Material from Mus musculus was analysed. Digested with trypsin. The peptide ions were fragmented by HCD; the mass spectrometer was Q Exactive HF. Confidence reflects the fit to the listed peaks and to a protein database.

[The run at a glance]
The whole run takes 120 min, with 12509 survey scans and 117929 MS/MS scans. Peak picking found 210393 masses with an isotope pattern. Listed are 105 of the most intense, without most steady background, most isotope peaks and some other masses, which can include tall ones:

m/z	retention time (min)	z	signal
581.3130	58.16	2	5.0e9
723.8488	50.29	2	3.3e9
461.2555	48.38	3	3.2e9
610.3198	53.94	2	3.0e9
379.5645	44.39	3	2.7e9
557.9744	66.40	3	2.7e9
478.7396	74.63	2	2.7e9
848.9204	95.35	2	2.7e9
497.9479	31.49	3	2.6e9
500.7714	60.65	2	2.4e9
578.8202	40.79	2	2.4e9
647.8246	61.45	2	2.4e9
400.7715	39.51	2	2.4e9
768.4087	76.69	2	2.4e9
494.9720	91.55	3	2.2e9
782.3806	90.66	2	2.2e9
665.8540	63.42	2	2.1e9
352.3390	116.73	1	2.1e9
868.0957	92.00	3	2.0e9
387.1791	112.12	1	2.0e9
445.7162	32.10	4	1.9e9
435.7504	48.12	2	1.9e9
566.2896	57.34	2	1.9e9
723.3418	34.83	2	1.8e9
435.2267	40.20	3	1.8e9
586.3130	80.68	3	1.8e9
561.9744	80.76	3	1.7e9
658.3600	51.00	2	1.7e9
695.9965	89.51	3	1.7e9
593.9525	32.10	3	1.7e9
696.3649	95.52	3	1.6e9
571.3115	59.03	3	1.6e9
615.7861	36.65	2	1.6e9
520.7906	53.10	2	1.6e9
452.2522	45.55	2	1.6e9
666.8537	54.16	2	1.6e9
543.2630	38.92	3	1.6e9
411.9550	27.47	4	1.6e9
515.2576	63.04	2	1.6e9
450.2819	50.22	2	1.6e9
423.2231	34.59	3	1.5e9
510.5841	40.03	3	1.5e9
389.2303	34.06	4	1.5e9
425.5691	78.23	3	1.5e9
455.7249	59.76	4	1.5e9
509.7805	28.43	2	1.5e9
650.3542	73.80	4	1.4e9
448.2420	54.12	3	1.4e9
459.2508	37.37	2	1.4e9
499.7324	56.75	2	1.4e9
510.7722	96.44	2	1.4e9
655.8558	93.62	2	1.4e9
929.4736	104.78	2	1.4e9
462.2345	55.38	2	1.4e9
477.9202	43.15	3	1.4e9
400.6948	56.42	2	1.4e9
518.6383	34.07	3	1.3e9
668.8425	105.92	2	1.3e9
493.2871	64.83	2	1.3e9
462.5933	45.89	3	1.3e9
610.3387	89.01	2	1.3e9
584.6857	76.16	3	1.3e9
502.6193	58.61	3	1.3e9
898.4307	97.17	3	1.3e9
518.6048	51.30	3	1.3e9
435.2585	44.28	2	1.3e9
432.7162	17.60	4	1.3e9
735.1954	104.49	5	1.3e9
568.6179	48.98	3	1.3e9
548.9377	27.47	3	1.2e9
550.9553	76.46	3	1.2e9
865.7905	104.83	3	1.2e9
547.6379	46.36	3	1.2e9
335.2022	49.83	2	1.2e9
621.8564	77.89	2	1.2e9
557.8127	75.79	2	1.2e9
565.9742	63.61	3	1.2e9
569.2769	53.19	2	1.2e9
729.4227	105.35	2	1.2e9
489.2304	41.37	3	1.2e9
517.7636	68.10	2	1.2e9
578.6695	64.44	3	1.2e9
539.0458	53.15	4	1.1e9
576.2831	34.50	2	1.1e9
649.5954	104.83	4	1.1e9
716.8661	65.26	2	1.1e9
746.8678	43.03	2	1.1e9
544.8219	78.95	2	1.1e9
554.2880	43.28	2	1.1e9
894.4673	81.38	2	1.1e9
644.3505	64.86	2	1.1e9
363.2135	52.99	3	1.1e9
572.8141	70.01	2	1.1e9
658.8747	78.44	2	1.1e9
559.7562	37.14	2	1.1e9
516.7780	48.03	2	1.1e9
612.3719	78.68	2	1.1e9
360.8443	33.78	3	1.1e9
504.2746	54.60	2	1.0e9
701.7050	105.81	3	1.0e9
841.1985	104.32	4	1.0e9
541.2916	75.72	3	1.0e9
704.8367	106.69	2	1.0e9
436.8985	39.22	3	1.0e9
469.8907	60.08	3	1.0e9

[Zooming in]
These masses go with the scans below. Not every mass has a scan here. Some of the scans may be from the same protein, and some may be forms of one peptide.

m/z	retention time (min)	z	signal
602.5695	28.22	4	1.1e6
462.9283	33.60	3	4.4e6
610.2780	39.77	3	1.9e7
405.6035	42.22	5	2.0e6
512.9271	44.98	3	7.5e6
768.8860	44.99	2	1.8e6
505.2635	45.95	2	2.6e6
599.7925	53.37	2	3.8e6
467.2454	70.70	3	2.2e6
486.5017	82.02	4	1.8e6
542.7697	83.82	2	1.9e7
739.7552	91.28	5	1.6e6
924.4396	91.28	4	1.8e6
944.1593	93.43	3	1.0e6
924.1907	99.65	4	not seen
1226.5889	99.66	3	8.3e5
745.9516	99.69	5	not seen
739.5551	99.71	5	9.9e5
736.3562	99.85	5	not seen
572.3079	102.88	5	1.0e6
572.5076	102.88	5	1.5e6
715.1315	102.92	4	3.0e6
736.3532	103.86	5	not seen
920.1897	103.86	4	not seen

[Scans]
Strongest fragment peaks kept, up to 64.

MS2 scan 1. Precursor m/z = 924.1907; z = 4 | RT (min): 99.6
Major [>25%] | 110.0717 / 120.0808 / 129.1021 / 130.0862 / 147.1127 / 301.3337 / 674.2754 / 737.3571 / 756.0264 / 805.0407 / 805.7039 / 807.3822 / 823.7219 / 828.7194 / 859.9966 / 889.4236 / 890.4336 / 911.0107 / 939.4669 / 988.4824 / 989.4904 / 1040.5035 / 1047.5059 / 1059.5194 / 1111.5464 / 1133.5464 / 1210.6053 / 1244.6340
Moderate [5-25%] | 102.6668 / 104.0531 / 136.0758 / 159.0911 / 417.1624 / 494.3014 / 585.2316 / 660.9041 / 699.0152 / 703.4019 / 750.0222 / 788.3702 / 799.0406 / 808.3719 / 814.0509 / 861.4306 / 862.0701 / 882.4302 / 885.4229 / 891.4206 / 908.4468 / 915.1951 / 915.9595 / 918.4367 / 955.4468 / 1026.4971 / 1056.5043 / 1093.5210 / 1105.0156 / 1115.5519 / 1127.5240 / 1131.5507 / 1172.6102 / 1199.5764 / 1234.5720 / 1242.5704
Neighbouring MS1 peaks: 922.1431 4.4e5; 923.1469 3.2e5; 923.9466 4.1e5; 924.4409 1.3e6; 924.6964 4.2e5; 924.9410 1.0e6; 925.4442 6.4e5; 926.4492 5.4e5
Peak assignments: y1 = 147.1127, y4 = 494.3014, y7 = 882.4302, y8 = 939.4669, y9 = 1040.5035, y10 = 1111.5464, y11 = 1210.6053, b17^2 = 861.4306, b21^2 = 1047.5059, b22^2 = 1105.0156, b23^2 = 1133.5464, b23^3 = 756.0264, b24^3 = 805.0407, b25^2 = 1242.5704, b25^3 = 828.7194, b27^3 = 885.4229, y1-18 = 129.1021, y1-17 = 130.0862, y10-18 = 1093.5210, Imm-M = 104.0531, Imm-H = 110.0717, Imm-F = 120.0808, Imm-W = 159.0911
Match: GDRAGVLAGHDNRVSCLGVTDDGM[Oxidation]AVATGSWDSFLK
Conf.: 0.90
Protein: Guanine nucleotide-binding protein G(I)/G(S)/G(T) subunit beta-2 (Gnb2, P62880)

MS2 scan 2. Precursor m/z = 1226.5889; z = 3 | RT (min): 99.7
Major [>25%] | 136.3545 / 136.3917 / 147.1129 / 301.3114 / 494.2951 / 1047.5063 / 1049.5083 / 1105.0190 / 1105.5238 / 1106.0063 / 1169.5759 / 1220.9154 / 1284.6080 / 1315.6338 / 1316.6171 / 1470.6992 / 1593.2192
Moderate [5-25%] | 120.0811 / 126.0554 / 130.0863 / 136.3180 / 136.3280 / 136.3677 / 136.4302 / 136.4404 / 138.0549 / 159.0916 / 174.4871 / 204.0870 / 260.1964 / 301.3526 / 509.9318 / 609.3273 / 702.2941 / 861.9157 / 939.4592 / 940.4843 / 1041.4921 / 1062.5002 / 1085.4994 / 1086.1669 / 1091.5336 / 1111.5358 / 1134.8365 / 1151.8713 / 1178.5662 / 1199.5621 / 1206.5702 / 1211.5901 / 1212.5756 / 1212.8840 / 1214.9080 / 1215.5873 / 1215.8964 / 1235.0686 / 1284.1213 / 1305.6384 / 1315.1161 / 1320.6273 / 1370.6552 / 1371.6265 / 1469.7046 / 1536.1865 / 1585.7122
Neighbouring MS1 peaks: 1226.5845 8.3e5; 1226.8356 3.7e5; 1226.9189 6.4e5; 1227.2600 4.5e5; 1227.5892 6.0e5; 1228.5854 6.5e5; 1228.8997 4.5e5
Compared with scan 1, the neutral mass is about 15.99 Da lighter. Recurring here: that scan's b21^2, b22^2, y1, y4, y8 and y10.
Peak assignments: y1 = 147.1129, y2 = 260.1964, y4 = 494.2951, y5 = 609.3273, y8 = 939.4592, y10 = 1111.5358, y14 = 1469.7046, y25^2 = 1315.1161, b11 = 1049.5083, b21^2 = 1047.5063, b22^2 = 1105.0190, y1-17 = 130.0863, parent-17^3 = 1220.9154, Imm-F = 120.0811, Imm-W = 159.0916, b22^2 13C = 1105.5238, y14 13C = 1470.6992
Match: GDRAGVLAGHDNRVSCLGVTDDGMAVATGSWDSFLK
Conf.: 0.90
Protein: Guanine nucleotide-binding protein G(I)/G(S)/G(T) subunit beta-2 (Gnb2, P62880)

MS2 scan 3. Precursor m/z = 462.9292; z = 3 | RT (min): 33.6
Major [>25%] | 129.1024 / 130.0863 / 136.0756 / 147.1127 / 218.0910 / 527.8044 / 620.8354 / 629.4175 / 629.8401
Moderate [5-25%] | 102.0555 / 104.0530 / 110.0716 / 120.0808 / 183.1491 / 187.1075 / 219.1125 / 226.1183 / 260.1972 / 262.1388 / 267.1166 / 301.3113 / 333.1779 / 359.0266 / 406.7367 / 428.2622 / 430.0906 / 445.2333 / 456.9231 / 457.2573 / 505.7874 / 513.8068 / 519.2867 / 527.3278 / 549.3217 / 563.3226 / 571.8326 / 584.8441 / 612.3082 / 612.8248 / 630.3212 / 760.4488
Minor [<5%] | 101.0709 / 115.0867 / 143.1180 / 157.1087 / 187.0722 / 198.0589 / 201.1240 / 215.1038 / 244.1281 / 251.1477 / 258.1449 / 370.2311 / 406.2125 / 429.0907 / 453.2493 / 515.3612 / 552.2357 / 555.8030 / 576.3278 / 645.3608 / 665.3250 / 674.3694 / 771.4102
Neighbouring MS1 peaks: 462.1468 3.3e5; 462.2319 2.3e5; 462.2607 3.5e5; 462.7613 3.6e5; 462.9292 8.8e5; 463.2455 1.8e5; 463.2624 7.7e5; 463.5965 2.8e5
Peak assignments: y1 = 147.1127, y2 = 262.1388, y3 = 333.1779, b4 = 428.2622, b5 = 527.3278, b7^2 = 406.7367, b9^2 = 527.8044, b10^2 = 563.3226, b11^2 = 620.8354, y1-18 = 129.1024, y1-17 = 130.0863, y2-18 = 244.1281, b9-17^2 = 519.2867, parent-18^3 = 456.9231, parent-17^3 = 457.2573, internal SAV = 258.1449, Imm-E = 102.0555
Match: RLSAVERLEADK
Conf.: 0.90
Protein: Protein FAM110B (Fam110b, Q8C739)

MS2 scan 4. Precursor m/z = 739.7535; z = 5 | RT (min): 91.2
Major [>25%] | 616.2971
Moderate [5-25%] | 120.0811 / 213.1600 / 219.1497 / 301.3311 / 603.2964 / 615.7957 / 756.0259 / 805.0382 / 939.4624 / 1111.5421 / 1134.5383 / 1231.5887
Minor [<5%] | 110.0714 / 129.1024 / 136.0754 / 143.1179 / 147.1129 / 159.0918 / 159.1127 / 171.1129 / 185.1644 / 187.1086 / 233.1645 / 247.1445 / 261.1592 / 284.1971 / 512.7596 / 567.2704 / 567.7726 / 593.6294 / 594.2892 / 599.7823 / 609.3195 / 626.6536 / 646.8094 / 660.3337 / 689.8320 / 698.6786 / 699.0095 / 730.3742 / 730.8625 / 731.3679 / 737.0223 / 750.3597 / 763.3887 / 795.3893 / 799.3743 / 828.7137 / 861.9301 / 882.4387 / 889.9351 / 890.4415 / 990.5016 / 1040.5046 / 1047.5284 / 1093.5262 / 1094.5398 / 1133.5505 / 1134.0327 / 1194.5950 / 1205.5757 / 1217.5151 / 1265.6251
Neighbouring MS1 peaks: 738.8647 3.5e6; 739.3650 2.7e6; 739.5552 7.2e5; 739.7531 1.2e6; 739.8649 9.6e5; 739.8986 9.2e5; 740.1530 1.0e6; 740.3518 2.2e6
Peak assignments: y1 = 147.1129, y5 = 609.3195, y7 = 882.4387, y8 = 939.4624, y9 = 1040.5046, y10 = 1111.5421, b13^2 = 660.3337, b18^2 = 889.9351, b18^3 = 593.6294, b19^3 = 626.6536, b21^2 = 1047.5284, b21^3 = 698.6786, b22^3 = 737.0223, b23^2 = 1133.5505, b23^3 = 756.0259, b24^3 = 805.0382, b25^3 = 828.7137, y1-18 = 129.1024, y10-18 = 1093.5262, internal VLA = 284.1971, Imm-H = 110.0714, Imm-F = 120.0811, Imm-W = 159.0918, b21^3 13C = 699.0095, b18^2 13C = 890.4415
Match: GDRAGVLAGHDNRVSCLGVTDDGM[Oxidation]AVATGSWDSFLK isolated at M+1
Conf.: 0.85
Protein: Guanine nucleotide-binding protein G(I)/G(S)/G(T) subunit beta-2 (Gnb2, P62880)

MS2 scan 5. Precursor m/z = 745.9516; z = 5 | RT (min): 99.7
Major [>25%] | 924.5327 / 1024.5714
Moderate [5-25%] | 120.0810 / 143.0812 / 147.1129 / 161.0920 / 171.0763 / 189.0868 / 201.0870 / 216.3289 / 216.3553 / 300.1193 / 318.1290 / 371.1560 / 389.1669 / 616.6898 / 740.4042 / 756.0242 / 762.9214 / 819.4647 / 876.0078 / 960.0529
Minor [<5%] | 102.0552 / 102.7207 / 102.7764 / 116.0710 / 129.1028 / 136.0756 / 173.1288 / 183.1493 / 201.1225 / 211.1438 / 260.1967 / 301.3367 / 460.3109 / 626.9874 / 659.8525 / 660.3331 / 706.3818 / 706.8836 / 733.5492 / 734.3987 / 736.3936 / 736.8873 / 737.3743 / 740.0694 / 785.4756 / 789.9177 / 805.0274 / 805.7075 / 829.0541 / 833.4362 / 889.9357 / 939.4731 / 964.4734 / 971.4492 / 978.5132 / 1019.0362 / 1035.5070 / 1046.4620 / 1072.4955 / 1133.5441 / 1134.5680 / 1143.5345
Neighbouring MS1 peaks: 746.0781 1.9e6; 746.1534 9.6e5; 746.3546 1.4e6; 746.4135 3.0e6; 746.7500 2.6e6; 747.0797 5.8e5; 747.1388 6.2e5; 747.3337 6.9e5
Peak assignments: y1 = 147.1129, y2 = 260.1967, y8 = 971.4492, y9 = 1072.4955, y10 = 1143.5345, b8 = 740.4042, b13^2 = 660.3331, b18^2 = 889.9357, b19^2 = 939.4731, b23^2 = 1133.5441, b23^3 = 756.0242, b24^3 = 805.0274, y1-18 = 129.1028, Imm-F = 120.0810
Match: GDRAGVLAGHDNRVSCLGVTDDGM[Oxidation]AVATGSW[Dioxidation]DSFLK
Conf.: 0.35
Protein: Guanine nucleotide-binding protein G(I)/G(S)/G(T) subunit beta-2 (Gnb2, P62880), if the peptide is right

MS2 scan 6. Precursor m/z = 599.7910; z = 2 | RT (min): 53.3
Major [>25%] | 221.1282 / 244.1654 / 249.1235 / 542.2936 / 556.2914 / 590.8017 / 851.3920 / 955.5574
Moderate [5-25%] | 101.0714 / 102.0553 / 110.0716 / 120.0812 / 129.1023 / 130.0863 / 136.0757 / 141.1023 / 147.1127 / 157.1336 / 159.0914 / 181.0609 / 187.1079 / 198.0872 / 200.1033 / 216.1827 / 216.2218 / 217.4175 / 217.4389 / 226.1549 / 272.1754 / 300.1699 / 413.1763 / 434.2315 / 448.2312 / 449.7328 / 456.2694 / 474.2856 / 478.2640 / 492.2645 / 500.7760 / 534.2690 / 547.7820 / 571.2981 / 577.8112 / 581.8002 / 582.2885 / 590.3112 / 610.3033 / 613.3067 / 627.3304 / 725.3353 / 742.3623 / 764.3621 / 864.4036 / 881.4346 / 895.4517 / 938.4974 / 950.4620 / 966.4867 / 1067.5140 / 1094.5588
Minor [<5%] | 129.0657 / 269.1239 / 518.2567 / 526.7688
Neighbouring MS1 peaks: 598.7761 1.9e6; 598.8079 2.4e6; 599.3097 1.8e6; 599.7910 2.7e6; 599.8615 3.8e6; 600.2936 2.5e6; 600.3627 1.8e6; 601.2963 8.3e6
Peak assignments: y1 = 147.1127, y8 = 764.3621, y9 = 851.3920, y10 = 950.4620, b2 = 249.1235, y1-18 = 129.1023, y1-17 = 130.0863, a2 = 221.1282, Imm-F = 120.0812
Match: TFVSGACDASIK
Conf.: 0.90
Protein: Guanine nucleotide-binding protein G(I)/G(S)/G(T) subunit beta-2 (Gnb2, P62880)

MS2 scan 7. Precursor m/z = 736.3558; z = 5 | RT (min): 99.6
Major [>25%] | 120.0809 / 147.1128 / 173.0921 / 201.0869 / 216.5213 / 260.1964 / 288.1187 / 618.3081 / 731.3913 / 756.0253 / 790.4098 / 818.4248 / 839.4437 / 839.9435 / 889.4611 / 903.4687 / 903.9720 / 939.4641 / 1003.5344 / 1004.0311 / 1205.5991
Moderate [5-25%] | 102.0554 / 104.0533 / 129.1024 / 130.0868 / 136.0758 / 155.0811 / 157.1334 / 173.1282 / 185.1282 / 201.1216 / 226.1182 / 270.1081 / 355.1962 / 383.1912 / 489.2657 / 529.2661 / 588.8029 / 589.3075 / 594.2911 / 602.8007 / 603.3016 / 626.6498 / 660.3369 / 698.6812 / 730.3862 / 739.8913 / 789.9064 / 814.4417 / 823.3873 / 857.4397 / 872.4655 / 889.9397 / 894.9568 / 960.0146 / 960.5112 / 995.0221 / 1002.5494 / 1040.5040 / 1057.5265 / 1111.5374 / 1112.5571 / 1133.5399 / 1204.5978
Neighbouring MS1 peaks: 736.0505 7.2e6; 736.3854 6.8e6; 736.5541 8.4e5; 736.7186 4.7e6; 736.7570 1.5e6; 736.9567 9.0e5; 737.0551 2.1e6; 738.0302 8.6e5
Same neutral mass as scan 2, at another charge and at about the same time. Shared peaks include scan 2's y1, y2, y8 and y10.
Peak assignments: y1 = 147.1128, y2 = 260.1964, y8 = 939.4641, y9 = 1040.5040, y10 = 1111.5374, b13^2 = 660.3369, b18^2 = 889.9397, b19^3 = 626.6498, b21^3 = 698.6812, b23^2 = 1133.5399, b23^3 = 756.0253, b25^3 = 823.3873, y1-18 = 129.1024, y1-17 = 130.0868, Imm-M = 104.0533, Imm-F = 120.0809
Match: GDRAGVLAGHDNRVSCLGVTDDGMAVATGSWDSFLK
Conf.: 0.90
Protein: Guanine nucleotide-binding protein G(I)/G(S)/G(T) subunit beta-2 (Gnb2, P62880)

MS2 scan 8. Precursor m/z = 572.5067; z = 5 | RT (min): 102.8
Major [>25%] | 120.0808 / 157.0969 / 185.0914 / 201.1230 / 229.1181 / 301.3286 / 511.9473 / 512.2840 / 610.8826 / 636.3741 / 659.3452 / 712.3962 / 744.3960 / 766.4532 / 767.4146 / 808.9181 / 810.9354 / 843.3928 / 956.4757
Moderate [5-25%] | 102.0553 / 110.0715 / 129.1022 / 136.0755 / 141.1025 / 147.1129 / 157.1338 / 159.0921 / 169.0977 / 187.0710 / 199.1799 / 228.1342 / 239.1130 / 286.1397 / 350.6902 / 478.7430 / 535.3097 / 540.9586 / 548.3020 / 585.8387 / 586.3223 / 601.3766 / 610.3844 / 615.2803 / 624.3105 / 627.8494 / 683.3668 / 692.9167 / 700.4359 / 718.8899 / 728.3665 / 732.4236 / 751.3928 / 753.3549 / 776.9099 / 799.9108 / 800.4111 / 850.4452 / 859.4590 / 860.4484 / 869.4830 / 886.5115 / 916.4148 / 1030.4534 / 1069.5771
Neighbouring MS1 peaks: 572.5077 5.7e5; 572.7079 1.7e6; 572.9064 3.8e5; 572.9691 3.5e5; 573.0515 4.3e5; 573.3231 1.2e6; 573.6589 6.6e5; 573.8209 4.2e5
Peak assignments: y1 = 147.1129, y5 = 601.3766, y6 = 700.4359, y7 = 886.5115, y11^2 = 683.3668, y12^2 = 718.8899, y13^2 = 767.4146, y13^3 = 511.9473, y14^2 = 810.9354, y14^3 = 540.9586, y15^2 = 859.4590, b5 = 615.2803, b6 = 728.3665, b7 = 843.3928, b8 = 956.4757, b8^2 = 478.7430, y1-18 = 129.1022, y15-18^2 = 850.4452, internal ADV = 286.1397, Imm-H = 110.0715, Imm-W = 159.0921, y13^3 13C = 512.2840
Match: DQRNTLDLIAPSPADVQHWVQGLRK isolated at M+1
Conf.: 0.99
Protein: 1-phosphatidylinositol 4,5-bisphosphate phosphodiesterase delta-1 (Plcd1, Q8R3B1)

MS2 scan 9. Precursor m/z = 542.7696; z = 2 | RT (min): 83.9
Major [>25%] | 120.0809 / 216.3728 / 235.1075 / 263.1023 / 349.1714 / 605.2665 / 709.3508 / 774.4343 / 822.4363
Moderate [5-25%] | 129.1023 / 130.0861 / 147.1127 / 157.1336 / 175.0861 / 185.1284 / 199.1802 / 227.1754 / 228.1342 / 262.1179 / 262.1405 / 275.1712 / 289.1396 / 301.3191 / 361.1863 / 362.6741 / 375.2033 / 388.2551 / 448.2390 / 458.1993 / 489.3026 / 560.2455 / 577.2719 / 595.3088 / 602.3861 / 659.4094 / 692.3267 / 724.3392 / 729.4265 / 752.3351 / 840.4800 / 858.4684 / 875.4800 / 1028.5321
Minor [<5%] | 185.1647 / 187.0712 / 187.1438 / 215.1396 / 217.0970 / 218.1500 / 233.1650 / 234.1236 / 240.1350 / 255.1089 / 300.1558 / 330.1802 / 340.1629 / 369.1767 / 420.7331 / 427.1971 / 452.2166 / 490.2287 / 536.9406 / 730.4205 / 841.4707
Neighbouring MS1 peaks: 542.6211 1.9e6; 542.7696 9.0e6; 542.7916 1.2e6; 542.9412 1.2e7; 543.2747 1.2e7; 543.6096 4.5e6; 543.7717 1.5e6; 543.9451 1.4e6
Peak assignments: y1 = 147.1127, y2 = 262.1405, y3 = 349.1714, y4 = 448.2390, y5 = 595.3088, y6 = 709.3508, y7 = 822.4363, b2 = 263.1023, b4 = 490.2287, y1-18 = 129.1023, y1-17 = 130.0861, y6-17 = 692.3267, a2 = 235.1075, internal IN = 228.1342, internal NF-28 = 234.1236, internal NF = 262.1179, internal NFV = 361.1863, internal FIN = 375.2033, Imm-F = 120.0809
Match: DFINFVSDK
Conf.: 0.99
Protein: Thioredoxin-related transmembrane protein 1 (Tmx1, Q8VBT0)

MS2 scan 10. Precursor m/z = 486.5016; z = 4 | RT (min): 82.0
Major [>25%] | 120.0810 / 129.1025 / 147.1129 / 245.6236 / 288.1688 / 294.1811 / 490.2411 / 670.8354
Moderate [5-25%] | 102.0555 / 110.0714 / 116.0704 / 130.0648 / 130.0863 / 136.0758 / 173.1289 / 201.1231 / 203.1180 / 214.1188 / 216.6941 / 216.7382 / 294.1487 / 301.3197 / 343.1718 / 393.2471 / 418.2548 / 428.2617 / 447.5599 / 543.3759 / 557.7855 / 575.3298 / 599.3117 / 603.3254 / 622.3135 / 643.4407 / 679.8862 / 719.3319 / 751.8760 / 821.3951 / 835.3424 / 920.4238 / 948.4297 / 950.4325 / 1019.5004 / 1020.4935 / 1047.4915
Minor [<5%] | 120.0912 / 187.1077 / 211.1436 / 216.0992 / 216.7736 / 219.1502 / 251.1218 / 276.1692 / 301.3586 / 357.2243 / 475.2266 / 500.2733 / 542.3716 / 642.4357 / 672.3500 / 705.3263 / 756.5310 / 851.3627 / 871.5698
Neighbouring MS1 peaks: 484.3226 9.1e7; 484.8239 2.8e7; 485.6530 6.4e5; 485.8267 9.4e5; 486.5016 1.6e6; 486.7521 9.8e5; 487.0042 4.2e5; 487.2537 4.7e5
Peak assignments: y1 = 147.1129, y2 = 294.1811, y3 = 393.2471, y8^2 = 500.2733, y9^2 = 557.7855, y10^2 = 622.3135, y11^2 = 670.8354, y11^3 = 447.5599, y15^3 = 599.3117, b4 = 490.2411, b4^2 = 245.6236, b5 = 603.3254, b12^2 = 719.3319, y1-18 = 129.1025, y1-17 = 130.0863, y2-18 = 276.1692, a5 = 575.3298, internal SI-28 = 173.1289, internal SI = 201.1231, internal IP = 211.1436, internal ARD = 343.1718, Imm-E = 102.0555, Imm-F = 120.0810
Match: FARDIPEDRCFSIVFK
Conf.: 0.99
Protein: 1-phosphatidylinositol 4,5-bisphosphate phosphodiesterase delta-1 (Plcd1, Q8R3B1)

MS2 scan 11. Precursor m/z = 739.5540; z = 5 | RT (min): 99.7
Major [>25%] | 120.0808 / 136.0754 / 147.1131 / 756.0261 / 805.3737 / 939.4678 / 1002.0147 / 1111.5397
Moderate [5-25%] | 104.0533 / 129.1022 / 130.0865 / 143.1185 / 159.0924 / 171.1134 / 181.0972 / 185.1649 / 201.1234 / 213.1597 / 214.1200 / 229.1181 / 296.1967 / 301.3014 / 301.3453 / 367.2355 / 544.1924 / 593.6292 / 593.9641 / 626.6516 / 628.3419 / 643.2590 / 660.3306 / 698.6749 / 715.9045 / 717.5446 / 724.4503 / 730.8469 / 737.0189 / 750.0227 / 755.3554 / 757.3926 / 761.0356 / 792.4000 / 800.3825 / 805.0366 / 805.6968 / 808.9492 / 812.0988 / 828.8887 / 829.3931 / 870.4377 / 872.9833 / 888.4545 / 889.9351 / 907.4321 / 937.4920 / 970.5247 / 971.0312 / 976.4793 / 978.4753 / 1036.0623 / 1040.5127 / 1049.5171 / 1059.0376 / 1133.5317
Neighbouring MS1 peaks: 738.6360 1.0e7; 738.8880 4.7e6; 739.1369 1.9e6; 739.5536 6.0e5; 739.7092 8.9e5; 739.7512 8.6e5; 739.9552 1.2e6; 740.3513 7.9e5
The same neutral mass as scan 1, at another charge and at about the same time. The peaks in common include scan 1's b23^2, b23^3, b24^3, y1, y8, y9 and y10.
Peak assignments: y1 = 147.1131, y8 = 939.4678, y9 = 1040.5127, y10 = 1111.5397, b11 = 1049.5171, b13^2 = 660.3306, b18^2 = 889.9351, b18^3 = 593.6292, b19^3 = 626.6516, b21^3 = 698.6749, b22^3 = 737.0189, b23^2 = 1133.5317, b23^3 = 756.0261, b24^3 = 805.0366, y1-18 = 129.1022, y1-17 = 130.0865, Imm-M = 104.0533, Imm-F = 120.0808, Imm-W = 159.0924, b18^3 13C = 593.9641, b24^3 13C = 805.3737
Match: GDRAGVLAGHDNRVSCLGVTDDGM[Oxidation]AVATGSWDSFLK
Conf.: 0.90
Protein: Guanine nucleotide-binding protein G(I)/G(S)/G(T) subunit beta-2 (Gnb2, P62880)

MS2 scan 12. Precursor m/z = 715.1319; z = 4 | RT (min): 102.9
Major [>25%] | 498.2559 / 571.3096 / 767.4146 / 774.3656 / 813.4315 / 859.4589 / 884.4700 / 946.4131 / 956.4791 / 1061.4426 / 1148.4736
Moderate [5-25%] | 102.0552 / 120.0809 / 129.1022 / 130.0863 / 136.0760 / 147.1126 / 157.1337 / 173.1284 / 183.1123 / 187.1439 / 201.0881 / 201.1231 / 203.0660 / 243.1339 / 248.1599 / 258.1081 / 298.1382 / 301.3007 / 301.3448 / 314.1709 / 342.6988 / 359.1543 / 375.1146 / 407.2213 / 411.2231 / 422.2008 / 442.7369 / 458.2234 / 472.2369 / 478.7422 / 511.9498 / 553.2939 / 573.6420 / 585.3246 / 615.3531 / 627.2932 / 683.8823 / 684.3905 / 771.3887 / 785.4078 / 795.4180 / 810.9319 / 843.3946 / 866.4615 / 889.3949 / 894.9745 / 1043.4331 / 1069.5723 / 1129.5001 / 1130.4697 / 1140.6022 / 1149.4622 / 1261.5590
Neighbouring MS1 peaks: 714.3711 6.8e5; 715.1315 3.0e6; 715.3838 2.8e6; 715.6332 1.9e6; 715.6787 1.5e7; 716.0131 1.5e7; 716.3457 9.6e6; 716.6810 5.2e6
Peak assignments: y1 = 147.1126, y13^2 = 767.4146, y13^3 = 511.9498, y14^2 = 810.9319, y15^2 = 859.4589, y16^2 = 894.9745, b7 = 843.3946, b7^2 = 422.2008, b8 = 956.4791, b8^2 = 478.7422, b10 = 1140.6022, y1-18 = 129.1022, y1-17 = 130.0863
Match: DQRNTLDLIAPSPADVQHWVQGLRK
Conf.: 0.90
Protein: 1-phosphatidylinositol 4,5-bisphosphate phosphodiesterase delta-1 (Plcd1, Q8R3B1)
Probably mixed in: VTEQLIEAISNGDFESYTK (3+), giving b2 = 201.1231, y2 = 248.1599, y3 = 411.2231, b4 = 458.2234, y4 = 498.2559, b5 = 571.3096, y5 = 627.2932, b6 = 684.3905, y6 = 774.3656, b7 = 813.4315, b8 = 884.4700, y7 = 889.3949, y8 = 946.4131

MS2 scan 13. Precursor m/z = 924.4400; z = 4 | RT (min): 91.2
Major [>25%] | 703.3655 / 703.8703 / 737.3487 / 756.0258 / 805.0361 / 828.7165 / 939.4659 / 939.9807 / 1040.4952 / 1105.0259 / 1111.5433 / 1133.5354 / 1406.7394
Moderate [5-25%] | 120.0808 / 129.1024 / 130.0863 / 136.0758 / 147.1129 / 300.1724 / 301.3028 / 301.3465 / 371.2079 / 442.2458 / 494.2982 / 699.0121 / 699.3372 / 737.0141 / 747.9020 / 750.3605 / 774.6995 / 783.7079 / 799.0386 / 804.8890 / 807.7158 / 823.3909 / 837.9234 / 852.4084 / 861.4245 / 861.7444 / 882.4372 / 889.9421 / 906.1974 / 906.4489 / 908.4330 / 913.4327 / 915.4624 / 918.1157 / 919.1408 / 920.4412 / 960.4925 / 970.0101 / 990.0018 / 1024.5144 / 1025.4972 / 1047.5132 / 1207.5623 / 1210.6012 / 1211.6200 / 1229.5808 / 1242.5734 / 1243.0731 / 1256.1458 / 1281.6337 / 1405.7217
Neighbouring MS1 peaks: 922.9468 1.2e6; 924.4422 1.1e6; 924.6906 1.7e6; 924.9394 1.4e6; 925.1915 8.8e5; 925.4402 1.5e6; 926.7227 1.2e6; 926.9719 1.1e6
Peak assignments: y1 = 147.1129, y4 = 494.2982, y7 = 882.4372, y8 = 939.4659, y9 = 1040.4952, y10 = 1111.5433, y11 = 1210.6012, b16^2 = 804.8890, b17^2 = 861.4245, b18^2 = 889.9421, b20^2 = 990.0018, b21^2 = 1047.5132, b22^2 = 1105.0259, b22^3 = 737.0141, b23^2 = 1133.5354, b23^3 = 756.0258, b24^3 = 805.0361, b25^2 = 1242.5734, b25^3 = 828.7165, b26^3 = 861.7444, y1-18 = 129.1024, y1-17 = 130.0863, Imm-F = 120.0808, b22^3 13C = 737.3487, b25^2 13C = 1243.0731
Match: GDRAGVLAGHDNRVSCLGVTDDGM[Oxidation]AVATGSWDSFLK isolated at M+1
Conf.: 0.90
Protein: Guanine nucleotide-binding protein G(I)/G(S)/G(T) subunit beta-2 (Gnb2, P62880)

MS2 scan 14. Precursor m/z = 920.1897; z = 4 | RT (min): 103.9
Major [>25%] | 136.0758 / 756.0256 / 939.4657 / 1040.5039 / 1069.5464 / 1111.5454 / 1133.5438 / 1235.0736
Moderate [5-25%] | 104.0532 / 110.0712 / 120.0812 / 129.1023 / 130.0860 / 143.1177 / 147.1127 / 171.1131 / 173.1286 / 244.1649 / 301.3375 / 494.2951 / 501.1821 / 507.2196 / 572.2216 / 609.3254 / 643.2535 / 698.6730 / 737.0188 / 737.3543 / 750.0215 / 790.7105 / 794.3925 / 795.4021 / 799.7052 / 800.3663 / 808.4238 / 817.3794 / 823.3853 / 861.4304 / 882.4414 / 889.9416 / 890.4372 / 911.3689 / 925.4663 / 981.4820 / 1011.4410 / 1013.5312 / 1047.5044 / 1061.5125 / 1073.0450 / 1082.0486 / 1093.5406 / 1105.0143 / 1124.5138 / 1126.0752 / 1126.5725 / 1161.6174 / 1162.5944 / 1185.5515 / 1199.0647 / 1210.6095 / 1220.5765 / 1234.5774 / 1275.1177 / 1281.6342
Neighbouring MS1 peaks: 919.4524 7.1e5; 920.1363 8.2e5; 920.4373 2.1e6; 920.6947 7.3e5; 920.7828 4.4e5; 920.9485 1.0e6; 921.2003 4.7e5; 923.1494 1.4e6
The same neutral mass as scan 7, at another charge, but 4 min later. Recurring here: that scan's b21^3, b23^2, b23^3, b25^3, y1, y8, y9 and y10.
Peak assignments: y1 = 147.1127, y4 = 494.2951, y5 = 609.3254, y6 = 795.4021, y7 = 882.4414, y8 = 939.4657, y9 = 1040.5039, y10 = 1111.5454, y11 = 1210.6095, y12 = 1281.6342, y32^3 = 1093.5406, b17^2 = 861.4304, b18^2 = 889.9416, b21^2 = 1047.5044, b21^3 = 698.6730, b22^2 = 1105.0143, b22^3 = 737.0188, b23^2 = 1133.5438, b23^3 = 756.0256, b24^2 = 1199.0647, b24^3 = 799.7052, b25^2 = 1234.5774, b25^3 = 823.3853, y1-18 = 129.1023, y1-17 = 130.0860, b20-17^2 = 981.4820, b23-18^2 = 1124.5138, b26-18^2 = 1275.1177, internal LG-28 = 143.1177, internal LG = 171.1131, Imm-M = 104.0532, Imm-H = 110.0712, Imm-F = 120.0812, b22^3 13C = 737.3543, b18^2 13C = 890.4372, b25^2 13C = 1235.0736
Match: GDRAGVLAGHDNRVSCLGVTDDGMAVATGSWDSFLK
Conf.: 0.90
Protein: Guanine nucleotide-binding protein G(I)/G(S)/G(T) subunit beta-2 (Gnb2, P62880)

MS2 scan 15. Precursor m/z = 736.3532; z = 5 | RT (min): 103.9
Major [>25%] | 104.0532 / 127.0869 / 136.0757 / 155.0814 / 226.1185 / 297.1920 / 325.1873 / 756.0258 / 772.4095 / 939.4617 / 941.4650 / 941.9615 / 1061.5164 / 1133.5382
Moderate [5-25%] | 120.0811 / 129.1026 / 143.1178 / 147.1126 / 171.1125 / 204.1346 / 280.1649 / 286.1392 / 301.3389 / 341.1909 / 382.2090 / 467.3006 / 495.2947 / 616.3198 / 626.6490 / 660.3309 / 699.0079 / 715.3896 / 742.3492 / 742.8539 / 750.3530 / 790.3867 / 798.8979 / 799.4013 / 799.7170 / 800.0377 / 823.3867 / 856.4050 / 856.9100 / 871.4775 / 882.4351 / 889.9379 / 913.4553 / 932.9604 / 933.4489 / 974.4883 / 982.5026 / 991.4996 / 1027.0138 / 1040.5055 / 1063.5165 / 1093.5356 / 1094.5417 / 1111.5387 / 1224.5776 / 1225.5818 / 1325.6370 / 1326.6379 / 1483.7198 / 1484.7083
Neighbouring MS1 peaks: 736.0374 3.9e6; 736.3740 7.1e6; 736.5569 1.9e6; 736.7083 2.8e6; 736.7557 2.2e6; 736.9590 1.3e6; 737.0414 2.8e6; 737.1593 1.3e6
The same neutral mass as scan 14, at another charge and at about the same time. Recurring here: that scan's b24^3, b25^3, y1, y7, y8, y9, y10 and y32^3.
Peak assignments: y1 = 147.1126, y3^2 = 204.1346, y7 = 882.4351, y8 = 939.4617, y9 = 1040.5055, y10 = 1111.5387, y32^3 = 1093.5356, b13^2 = 660.3309, b18^2 = 889.9379, b19^3 = 626.6490, b23^2 = 1133.5382, b23^3 = 756.0258, b24^3 = 799.7170, b25^3 = 823.3867, b26^3 = 856.4050, y1-18 = 129.1026, b25-18^2 = 1225.5818, Imm-M = 104.0532, Imm-F = 120.0811
Match: GDRAGVLAGHDNRVSCLGVTDDGMAVATGSWDSFLK
Conf.: 0.90
Protein: Guanine nucleotide-binding protein G(I)/G(S)/G(T) subunit beta-2 (Gnb2, P62880)
Probably mixed in: GPAVGIDLGTTYSCVGVFQHGK (3+), giving b2 = 155.0814, b3 = 226.1185, b4 = 325.1873, y3 = 341.1909, b5 = 382.2090, b6 = 495.2947, y5 = 616.3198, y6 = 715.3896, y7 = 772.4095, y8 = 871.4775, y9 = 974.4883, y10 = 1061.5164, y11 = 1224.5776, y12 = 1325.6370

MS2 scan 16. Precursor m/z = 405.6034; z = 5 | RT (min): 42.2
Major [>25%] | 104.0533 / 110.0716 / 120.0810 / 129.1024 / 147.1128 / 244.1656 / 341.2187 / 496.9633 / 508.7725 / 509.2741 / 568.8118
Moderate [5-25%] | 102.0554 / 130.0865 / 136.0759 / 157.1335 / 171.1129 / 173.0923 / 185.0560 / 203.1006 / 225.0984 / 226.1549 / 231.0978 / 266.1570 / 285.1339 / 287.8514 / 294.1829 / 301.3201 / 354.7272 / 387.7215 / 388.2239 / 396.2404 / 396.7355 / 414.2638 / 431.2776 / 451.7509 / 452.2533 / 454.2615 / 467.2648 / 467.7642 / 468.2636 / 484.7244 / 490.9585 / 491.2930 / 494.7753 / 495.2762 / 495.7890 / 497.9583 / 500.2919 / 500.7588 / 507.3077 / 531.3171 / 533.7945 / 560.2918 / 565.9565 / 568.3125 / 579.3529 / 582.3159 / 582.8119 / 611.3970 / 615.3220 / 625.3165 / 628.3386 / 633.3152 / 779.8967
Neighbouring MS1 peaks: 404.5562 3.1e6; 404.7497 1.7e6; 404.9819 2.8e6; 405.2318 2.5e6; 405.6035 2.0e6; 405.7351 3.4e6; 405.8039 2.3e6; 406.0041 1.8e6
Peak assignments: nothing assigned
Match: unknown

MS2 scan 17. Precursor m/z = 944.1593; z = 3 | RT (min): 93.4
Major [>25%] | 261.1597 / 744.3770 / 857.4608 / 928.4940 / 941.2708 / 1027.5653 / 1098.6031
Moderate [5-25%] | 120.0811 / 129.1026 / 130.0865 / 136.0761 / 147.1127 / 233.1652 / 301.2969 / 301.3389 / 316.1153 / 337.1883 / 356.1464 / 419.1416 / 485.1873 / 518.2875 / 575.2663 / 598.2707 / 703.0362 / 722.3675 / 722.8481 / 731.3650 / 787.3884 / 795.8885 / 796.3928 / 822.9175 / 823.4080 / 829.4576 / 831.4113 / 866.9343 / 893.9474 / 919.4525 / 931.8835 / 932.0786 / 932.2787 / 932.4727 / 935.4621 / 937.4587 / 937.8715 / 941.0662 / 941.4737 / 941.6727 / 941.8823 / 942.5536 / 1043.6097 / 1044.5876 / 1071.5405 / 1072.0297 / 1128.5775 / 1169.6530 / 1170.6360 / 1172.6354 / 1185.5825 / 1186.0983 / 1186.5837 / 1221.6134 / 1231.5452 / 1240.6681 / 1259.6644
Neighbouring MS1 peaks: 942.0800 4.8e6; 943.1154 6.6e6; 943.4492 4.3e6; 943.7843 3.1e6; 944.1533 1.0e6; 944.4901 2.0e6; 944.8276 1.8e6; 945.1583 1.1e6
Peak assignments: y1 = 147.1127, y4 = 518.2875, y6 = 744.3770, y7 = 857.4608, y8 = 928.4940, y9 = 1027.5653, y10 = 1098.6031, y11 = 1169.6530, y12 = 1240.6681, b2 = 261.1597, b7 = 829.4576, b8 = 942.5536, b9 = 1043.6097, b10 = 1172.6354, b11 = 1259.6644, b13^2 = 731.3650, b14^2 = 795.8885, b15^2 = 831.4113, b16^2 = 866.9343, b23^2 = 1221.6134, y1-18 = 129.1026, y1-17 = 130.0865, b13-18^2 = 722.3675, b13-17^2 = 722.8481, b14-17^2 = 787.3884, b17-17^2 = 893.9474, a2 = 233.1652, internal DEA = 316.1153, internal PEE = 356.1464, internal ESSD = 419.1416, internal PEEE = 485.1873, internal PEEEL = 598.2707, Imm-F = 120.0811, b14^2 13C = 796.3928
Match: LFVNAQRLTESSDEAAAVALPEEELK
Conf.: 0.90
Protein: Rab3 GTPase-activating protein catalytic subunit (Rab3gap1, A0A1D5RLG3)

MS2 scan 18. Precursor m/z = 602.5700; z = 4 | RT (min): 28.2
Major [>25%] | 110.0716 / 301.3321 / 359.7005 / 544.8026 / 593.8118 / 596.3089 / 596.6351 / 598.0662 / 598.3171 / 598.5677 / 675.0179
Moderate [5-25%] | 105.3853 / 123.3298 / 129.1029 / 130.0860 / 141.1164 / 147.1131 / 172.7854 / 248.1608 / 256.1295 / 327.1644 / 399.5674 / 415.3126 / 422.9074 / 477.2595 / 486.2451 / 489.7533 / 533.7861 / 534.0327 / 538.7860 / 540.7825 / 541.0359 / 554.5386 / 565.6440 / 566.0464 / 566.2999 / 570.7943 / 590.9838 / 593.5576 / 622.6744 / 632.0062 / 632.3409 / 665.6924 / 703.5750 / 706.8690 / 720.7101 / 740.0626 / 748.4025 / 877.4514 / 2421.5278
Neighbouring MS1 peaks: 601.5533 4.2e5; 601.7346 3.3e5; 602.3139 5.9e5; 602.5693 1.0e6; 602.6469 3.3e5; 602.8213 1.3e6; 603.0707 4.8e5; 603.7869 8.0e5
Peak assignments: nothing assigned
Match: unknown

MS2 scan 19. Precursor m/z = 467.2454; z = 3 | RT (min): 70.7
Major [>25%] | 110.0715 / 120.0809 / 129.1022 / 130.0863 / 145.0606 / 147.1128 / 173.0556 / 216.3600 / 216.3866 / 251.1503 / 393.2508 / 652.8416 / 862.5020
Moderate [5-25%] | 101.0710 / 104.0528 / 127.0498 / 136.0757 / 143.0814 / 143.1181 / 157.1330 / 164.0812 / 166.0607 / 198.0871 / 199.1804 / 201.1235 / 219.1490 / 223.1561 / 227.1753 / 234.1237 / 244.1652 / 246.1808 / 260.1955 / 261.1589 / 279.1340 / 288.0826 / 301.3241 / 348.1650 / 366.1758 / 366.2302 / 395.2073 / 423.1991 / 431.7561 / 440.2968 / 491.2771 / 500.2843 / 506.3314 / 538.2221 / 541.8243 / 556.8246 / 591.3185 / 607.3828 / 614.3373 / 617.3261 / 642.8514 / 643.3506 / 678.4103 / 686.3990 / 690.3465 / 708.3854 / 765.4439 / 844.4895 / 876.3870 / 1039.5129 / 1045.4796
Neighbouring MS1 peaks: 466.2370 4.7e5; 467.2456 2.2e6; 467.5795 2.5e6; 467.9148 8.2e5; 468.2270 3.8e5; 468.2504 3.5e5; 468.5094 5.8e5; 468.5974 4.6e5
Peak assignments: y1 = 147.1128, y2 = 246.1808, y3 = 393.2508, y4 = 506.3314, y5 = 607.3828, y6 = 678.4103, y7 = 765.4439, y8 = 862.5020, y8^2 = 431.7561, y9^2 = 500.2843, y10^2 = 556.8246, y11^2 = 614.3373, y12^2 = 642.8514, b2 = 173.0556, b3 = 288.0826, b5 = 538.2221, y1-18 = 129.1022, y1-17 = 130.0863, y8-18 = 844.4895, y9-18^2 = 491.2771, b9-18 = 876.3870, a2 = 145.0606, internal LH-28 = 223.1561, internal LH = 251.1503, internal LF = 261.1589, internal DLH = 366.1758, internal GDLH = 423.1991, internal PSATLF = 617.3261, Imm-H = 110.0715, Imm-F = 120.0809, y12^2 13C = 643.3506
Match: N[Deamidated]GDLHPSATLFVK
Conf.: 0.98
Protein: 1-phosphatidylinositol 4,5-bisphosphate phosphodiesterase delta-1 (Plcd1, Q8R3B1)

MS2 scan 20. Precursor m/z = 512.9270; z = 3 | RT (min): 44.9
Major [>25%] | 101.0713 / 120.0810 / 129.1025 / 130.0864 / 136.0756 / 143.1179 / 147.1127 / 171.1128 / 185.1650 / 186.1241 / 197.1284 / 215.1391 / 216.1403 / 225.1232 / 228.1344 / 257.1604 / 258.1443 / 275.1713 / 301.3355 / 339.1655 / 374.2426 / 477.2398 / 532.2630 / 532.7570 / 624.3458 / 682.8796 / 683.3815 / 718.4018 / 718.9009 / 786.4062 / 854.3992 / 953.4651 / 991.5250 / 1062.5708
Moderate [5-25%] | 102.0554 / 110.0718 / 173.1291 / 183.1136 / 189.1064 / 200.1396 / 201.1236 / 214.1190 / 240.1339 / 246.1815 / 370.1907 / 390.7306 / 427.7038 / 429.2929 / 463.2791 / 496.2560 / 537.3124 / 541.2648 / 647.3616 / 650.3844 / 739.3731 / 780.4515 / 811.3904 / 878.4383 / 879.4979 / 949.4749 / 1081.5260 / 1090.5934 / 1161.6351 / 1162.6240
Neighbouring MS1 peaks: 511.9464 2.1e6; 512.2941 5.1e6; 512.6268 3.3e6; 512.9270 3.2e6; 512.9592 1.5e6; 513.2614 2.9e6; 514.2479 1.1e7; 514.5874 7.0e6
Peak assignments: y1 = 147.1127, y4 = 537.3124, y5 = 624.3458, y6 = 739.3731, y6^2 = 370.1907, y7 = 854.3992, y7^2 = 427.7038, y8 = 953.4651, y8^2 = 477.2398, y9 = 1081.5260, y9^2 = 541.2648, y1-18 = 129.1025, y1-17 = 130.0864, y9-18^2 = 532.2630, y9-17^2 = 532.7570, b2-18 = 225.1232, b3-18 = 339.1655, a1 = 102.0554, a2 = 215.1391, Imm-Q = 101.0713, Imm-Y = 136.0756
Match: ELNVQVDDSYARK
Conf.: 0.99
Protein: 1-phosphatidylinositol 4,5-bisphosphate phosphodiesterase delta-1 (Plcd1, Q8R3B1)

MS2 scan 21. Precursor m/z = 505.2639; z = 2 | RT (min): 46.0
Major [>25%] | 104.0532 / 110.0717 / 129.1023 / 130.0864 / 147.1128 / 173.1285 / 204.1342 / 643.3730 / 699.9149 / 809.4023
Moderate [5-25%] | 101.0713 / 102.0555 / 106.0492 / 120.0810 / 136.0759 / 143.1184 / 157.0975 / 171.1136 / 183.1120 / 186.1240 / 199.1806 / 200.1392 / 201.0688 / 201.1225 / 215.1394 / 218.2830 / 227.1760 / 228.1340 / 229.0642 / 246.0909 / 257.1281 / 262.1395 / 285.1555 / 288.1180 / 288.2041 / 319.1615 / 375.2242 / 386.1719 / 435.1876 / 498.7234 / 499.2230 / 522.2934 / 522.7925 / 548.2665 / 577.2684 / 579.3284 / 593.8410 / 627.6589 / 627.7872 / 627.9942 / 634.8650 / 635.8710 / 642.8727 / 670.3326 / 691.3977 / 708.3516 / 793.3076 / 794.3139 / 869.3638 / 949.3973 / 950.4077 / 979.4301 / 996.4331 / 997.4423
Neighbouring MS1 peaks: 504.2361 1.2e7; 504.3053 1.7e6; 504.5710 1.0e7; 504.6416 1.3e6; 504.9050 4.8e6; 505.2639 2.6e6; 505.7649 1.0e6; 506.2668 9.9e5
Peak assignments: y1 = 147.1128, y2 = 262.1395, y3 = 375.2242, y4 = 522.2934, y6 = 708.3516, y7 = 809.4023, b2 = 201.1225, y1-18 = 129.1023, y1-17 = 130.0864, b2-18 = 183.1120, a2 = 173.1285, internal TGE = 288.1180, internal TGEF = 435.1876, Imm-E = 102.0555, Imm-F = 120.0810
Match: TVTGEFIDK
Conf.: 0.95
Protein: Immunoglobulin superfamily member 3 (Igsf3, Q6ZQA6)

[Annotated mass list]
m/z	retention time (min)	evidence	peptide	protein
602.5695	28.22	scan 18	unknown	-
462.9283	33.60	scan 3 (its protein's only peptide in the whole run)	RLSAVERLEADK	Fam110b (rests on one peptide)
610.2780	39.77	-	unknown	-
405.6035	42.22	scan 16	unknown	-
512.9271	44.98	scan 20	ELNVQVDDSYARK	Plcd1
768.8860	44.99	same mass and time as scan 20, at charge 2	ELNVQVDDSYARK	Plcd1
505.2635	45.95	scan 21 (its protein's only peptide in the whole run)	TVTGEFIDK	Igsf3 (rests on one peptide)
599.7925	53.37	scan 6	TFVSGACDASIK	Gnb2
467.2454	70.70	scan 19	N[Deamidated]GDLHPSATLFVK	Plcd1
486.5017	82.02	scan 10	FARDIPEDRCFSIVFK	Plcd1
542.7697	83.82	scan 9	DFINFVSDK	Tmx1
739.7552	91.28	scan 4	GDRAGVLAGHDNRVSCLGVTDDGM[Oxidation]AVATGSWDSFLK isolated at M+1	Gnb2
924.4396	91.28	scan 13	GDRAGVLAGHDNRVSCLGVTDDGM[Oxidation]AVATGSWDSFLK isolated at M+1	Gnb2
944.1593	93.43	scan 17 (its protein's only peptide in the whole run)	LFVNAQRLTESSDEAAAVALPEEELK	Rab3gap1 (rests on one peptide)
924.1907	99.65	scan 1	GDRAGVLAGHDNRVSCLGVTDDGM[Oxidation]AVATGSWDSFLK	Gnb2
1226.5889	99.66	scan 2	GDRAGVLAGHDNRVSCLGVTDDGMAVATGSWDSFLK	Gnb2
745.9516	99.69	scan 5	GDRAGVLAGHDNRVSCLGVTDDGM[Oxidation]AVATGSW[Dioxidation]DSFLK (only a guess)	Gnb2, if the peptide is right
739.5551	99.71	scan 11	GDRAGVLAGHDNRVSCLGVTDDGM[Oxidation]AVATGSWDSFLK	Gnb2
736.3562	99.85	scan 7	GDRAGVLAGHDNRVSCLGVTDDGMAVATGSWDSFLK	Gnb2
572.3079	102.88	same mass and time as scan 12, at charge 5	DQRNTLDLIAPSPADVQHWVQGLRK	Plcd1
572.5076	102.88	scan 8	DQRNTLDLIAPSPADVQHWVQGLRK isolated at M+1	Plcd1
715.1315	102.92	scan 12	DQRNTLDLIAPSPADVQHWVQGLRK	Plcd1
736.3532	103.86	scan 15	GDRAGVLAGHDNRVSCLGVTDDGMAVATGSWDSFLK	Gnb2
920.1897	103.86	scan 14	GDRAGVLAGHDNRVSCLGVTDDGMAVATGSWDSFLK	Gnb2

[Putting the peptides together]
- Scans 1, 2, 4, 6, 7, 11, 13, 14 and 15: 2 peptides of Guanine nucleotide-binding protein G(I)/G(S)/G(T) subunit beta-2 (Gnb2, P62880). These scans cover residues 198-209 and 302-337 of its 340 residues. Scan 5 may belong here too.
- Scans 8, 10, 12, 19 and 20: 4 peptides of 1-phosphatidylinositol 4,5-bisphosphate phosphodiesterase delta-1 (Plcd1, Q8R3B1). These scans cover residues 87-127, 171-183 and 739-751 of its 756 residues.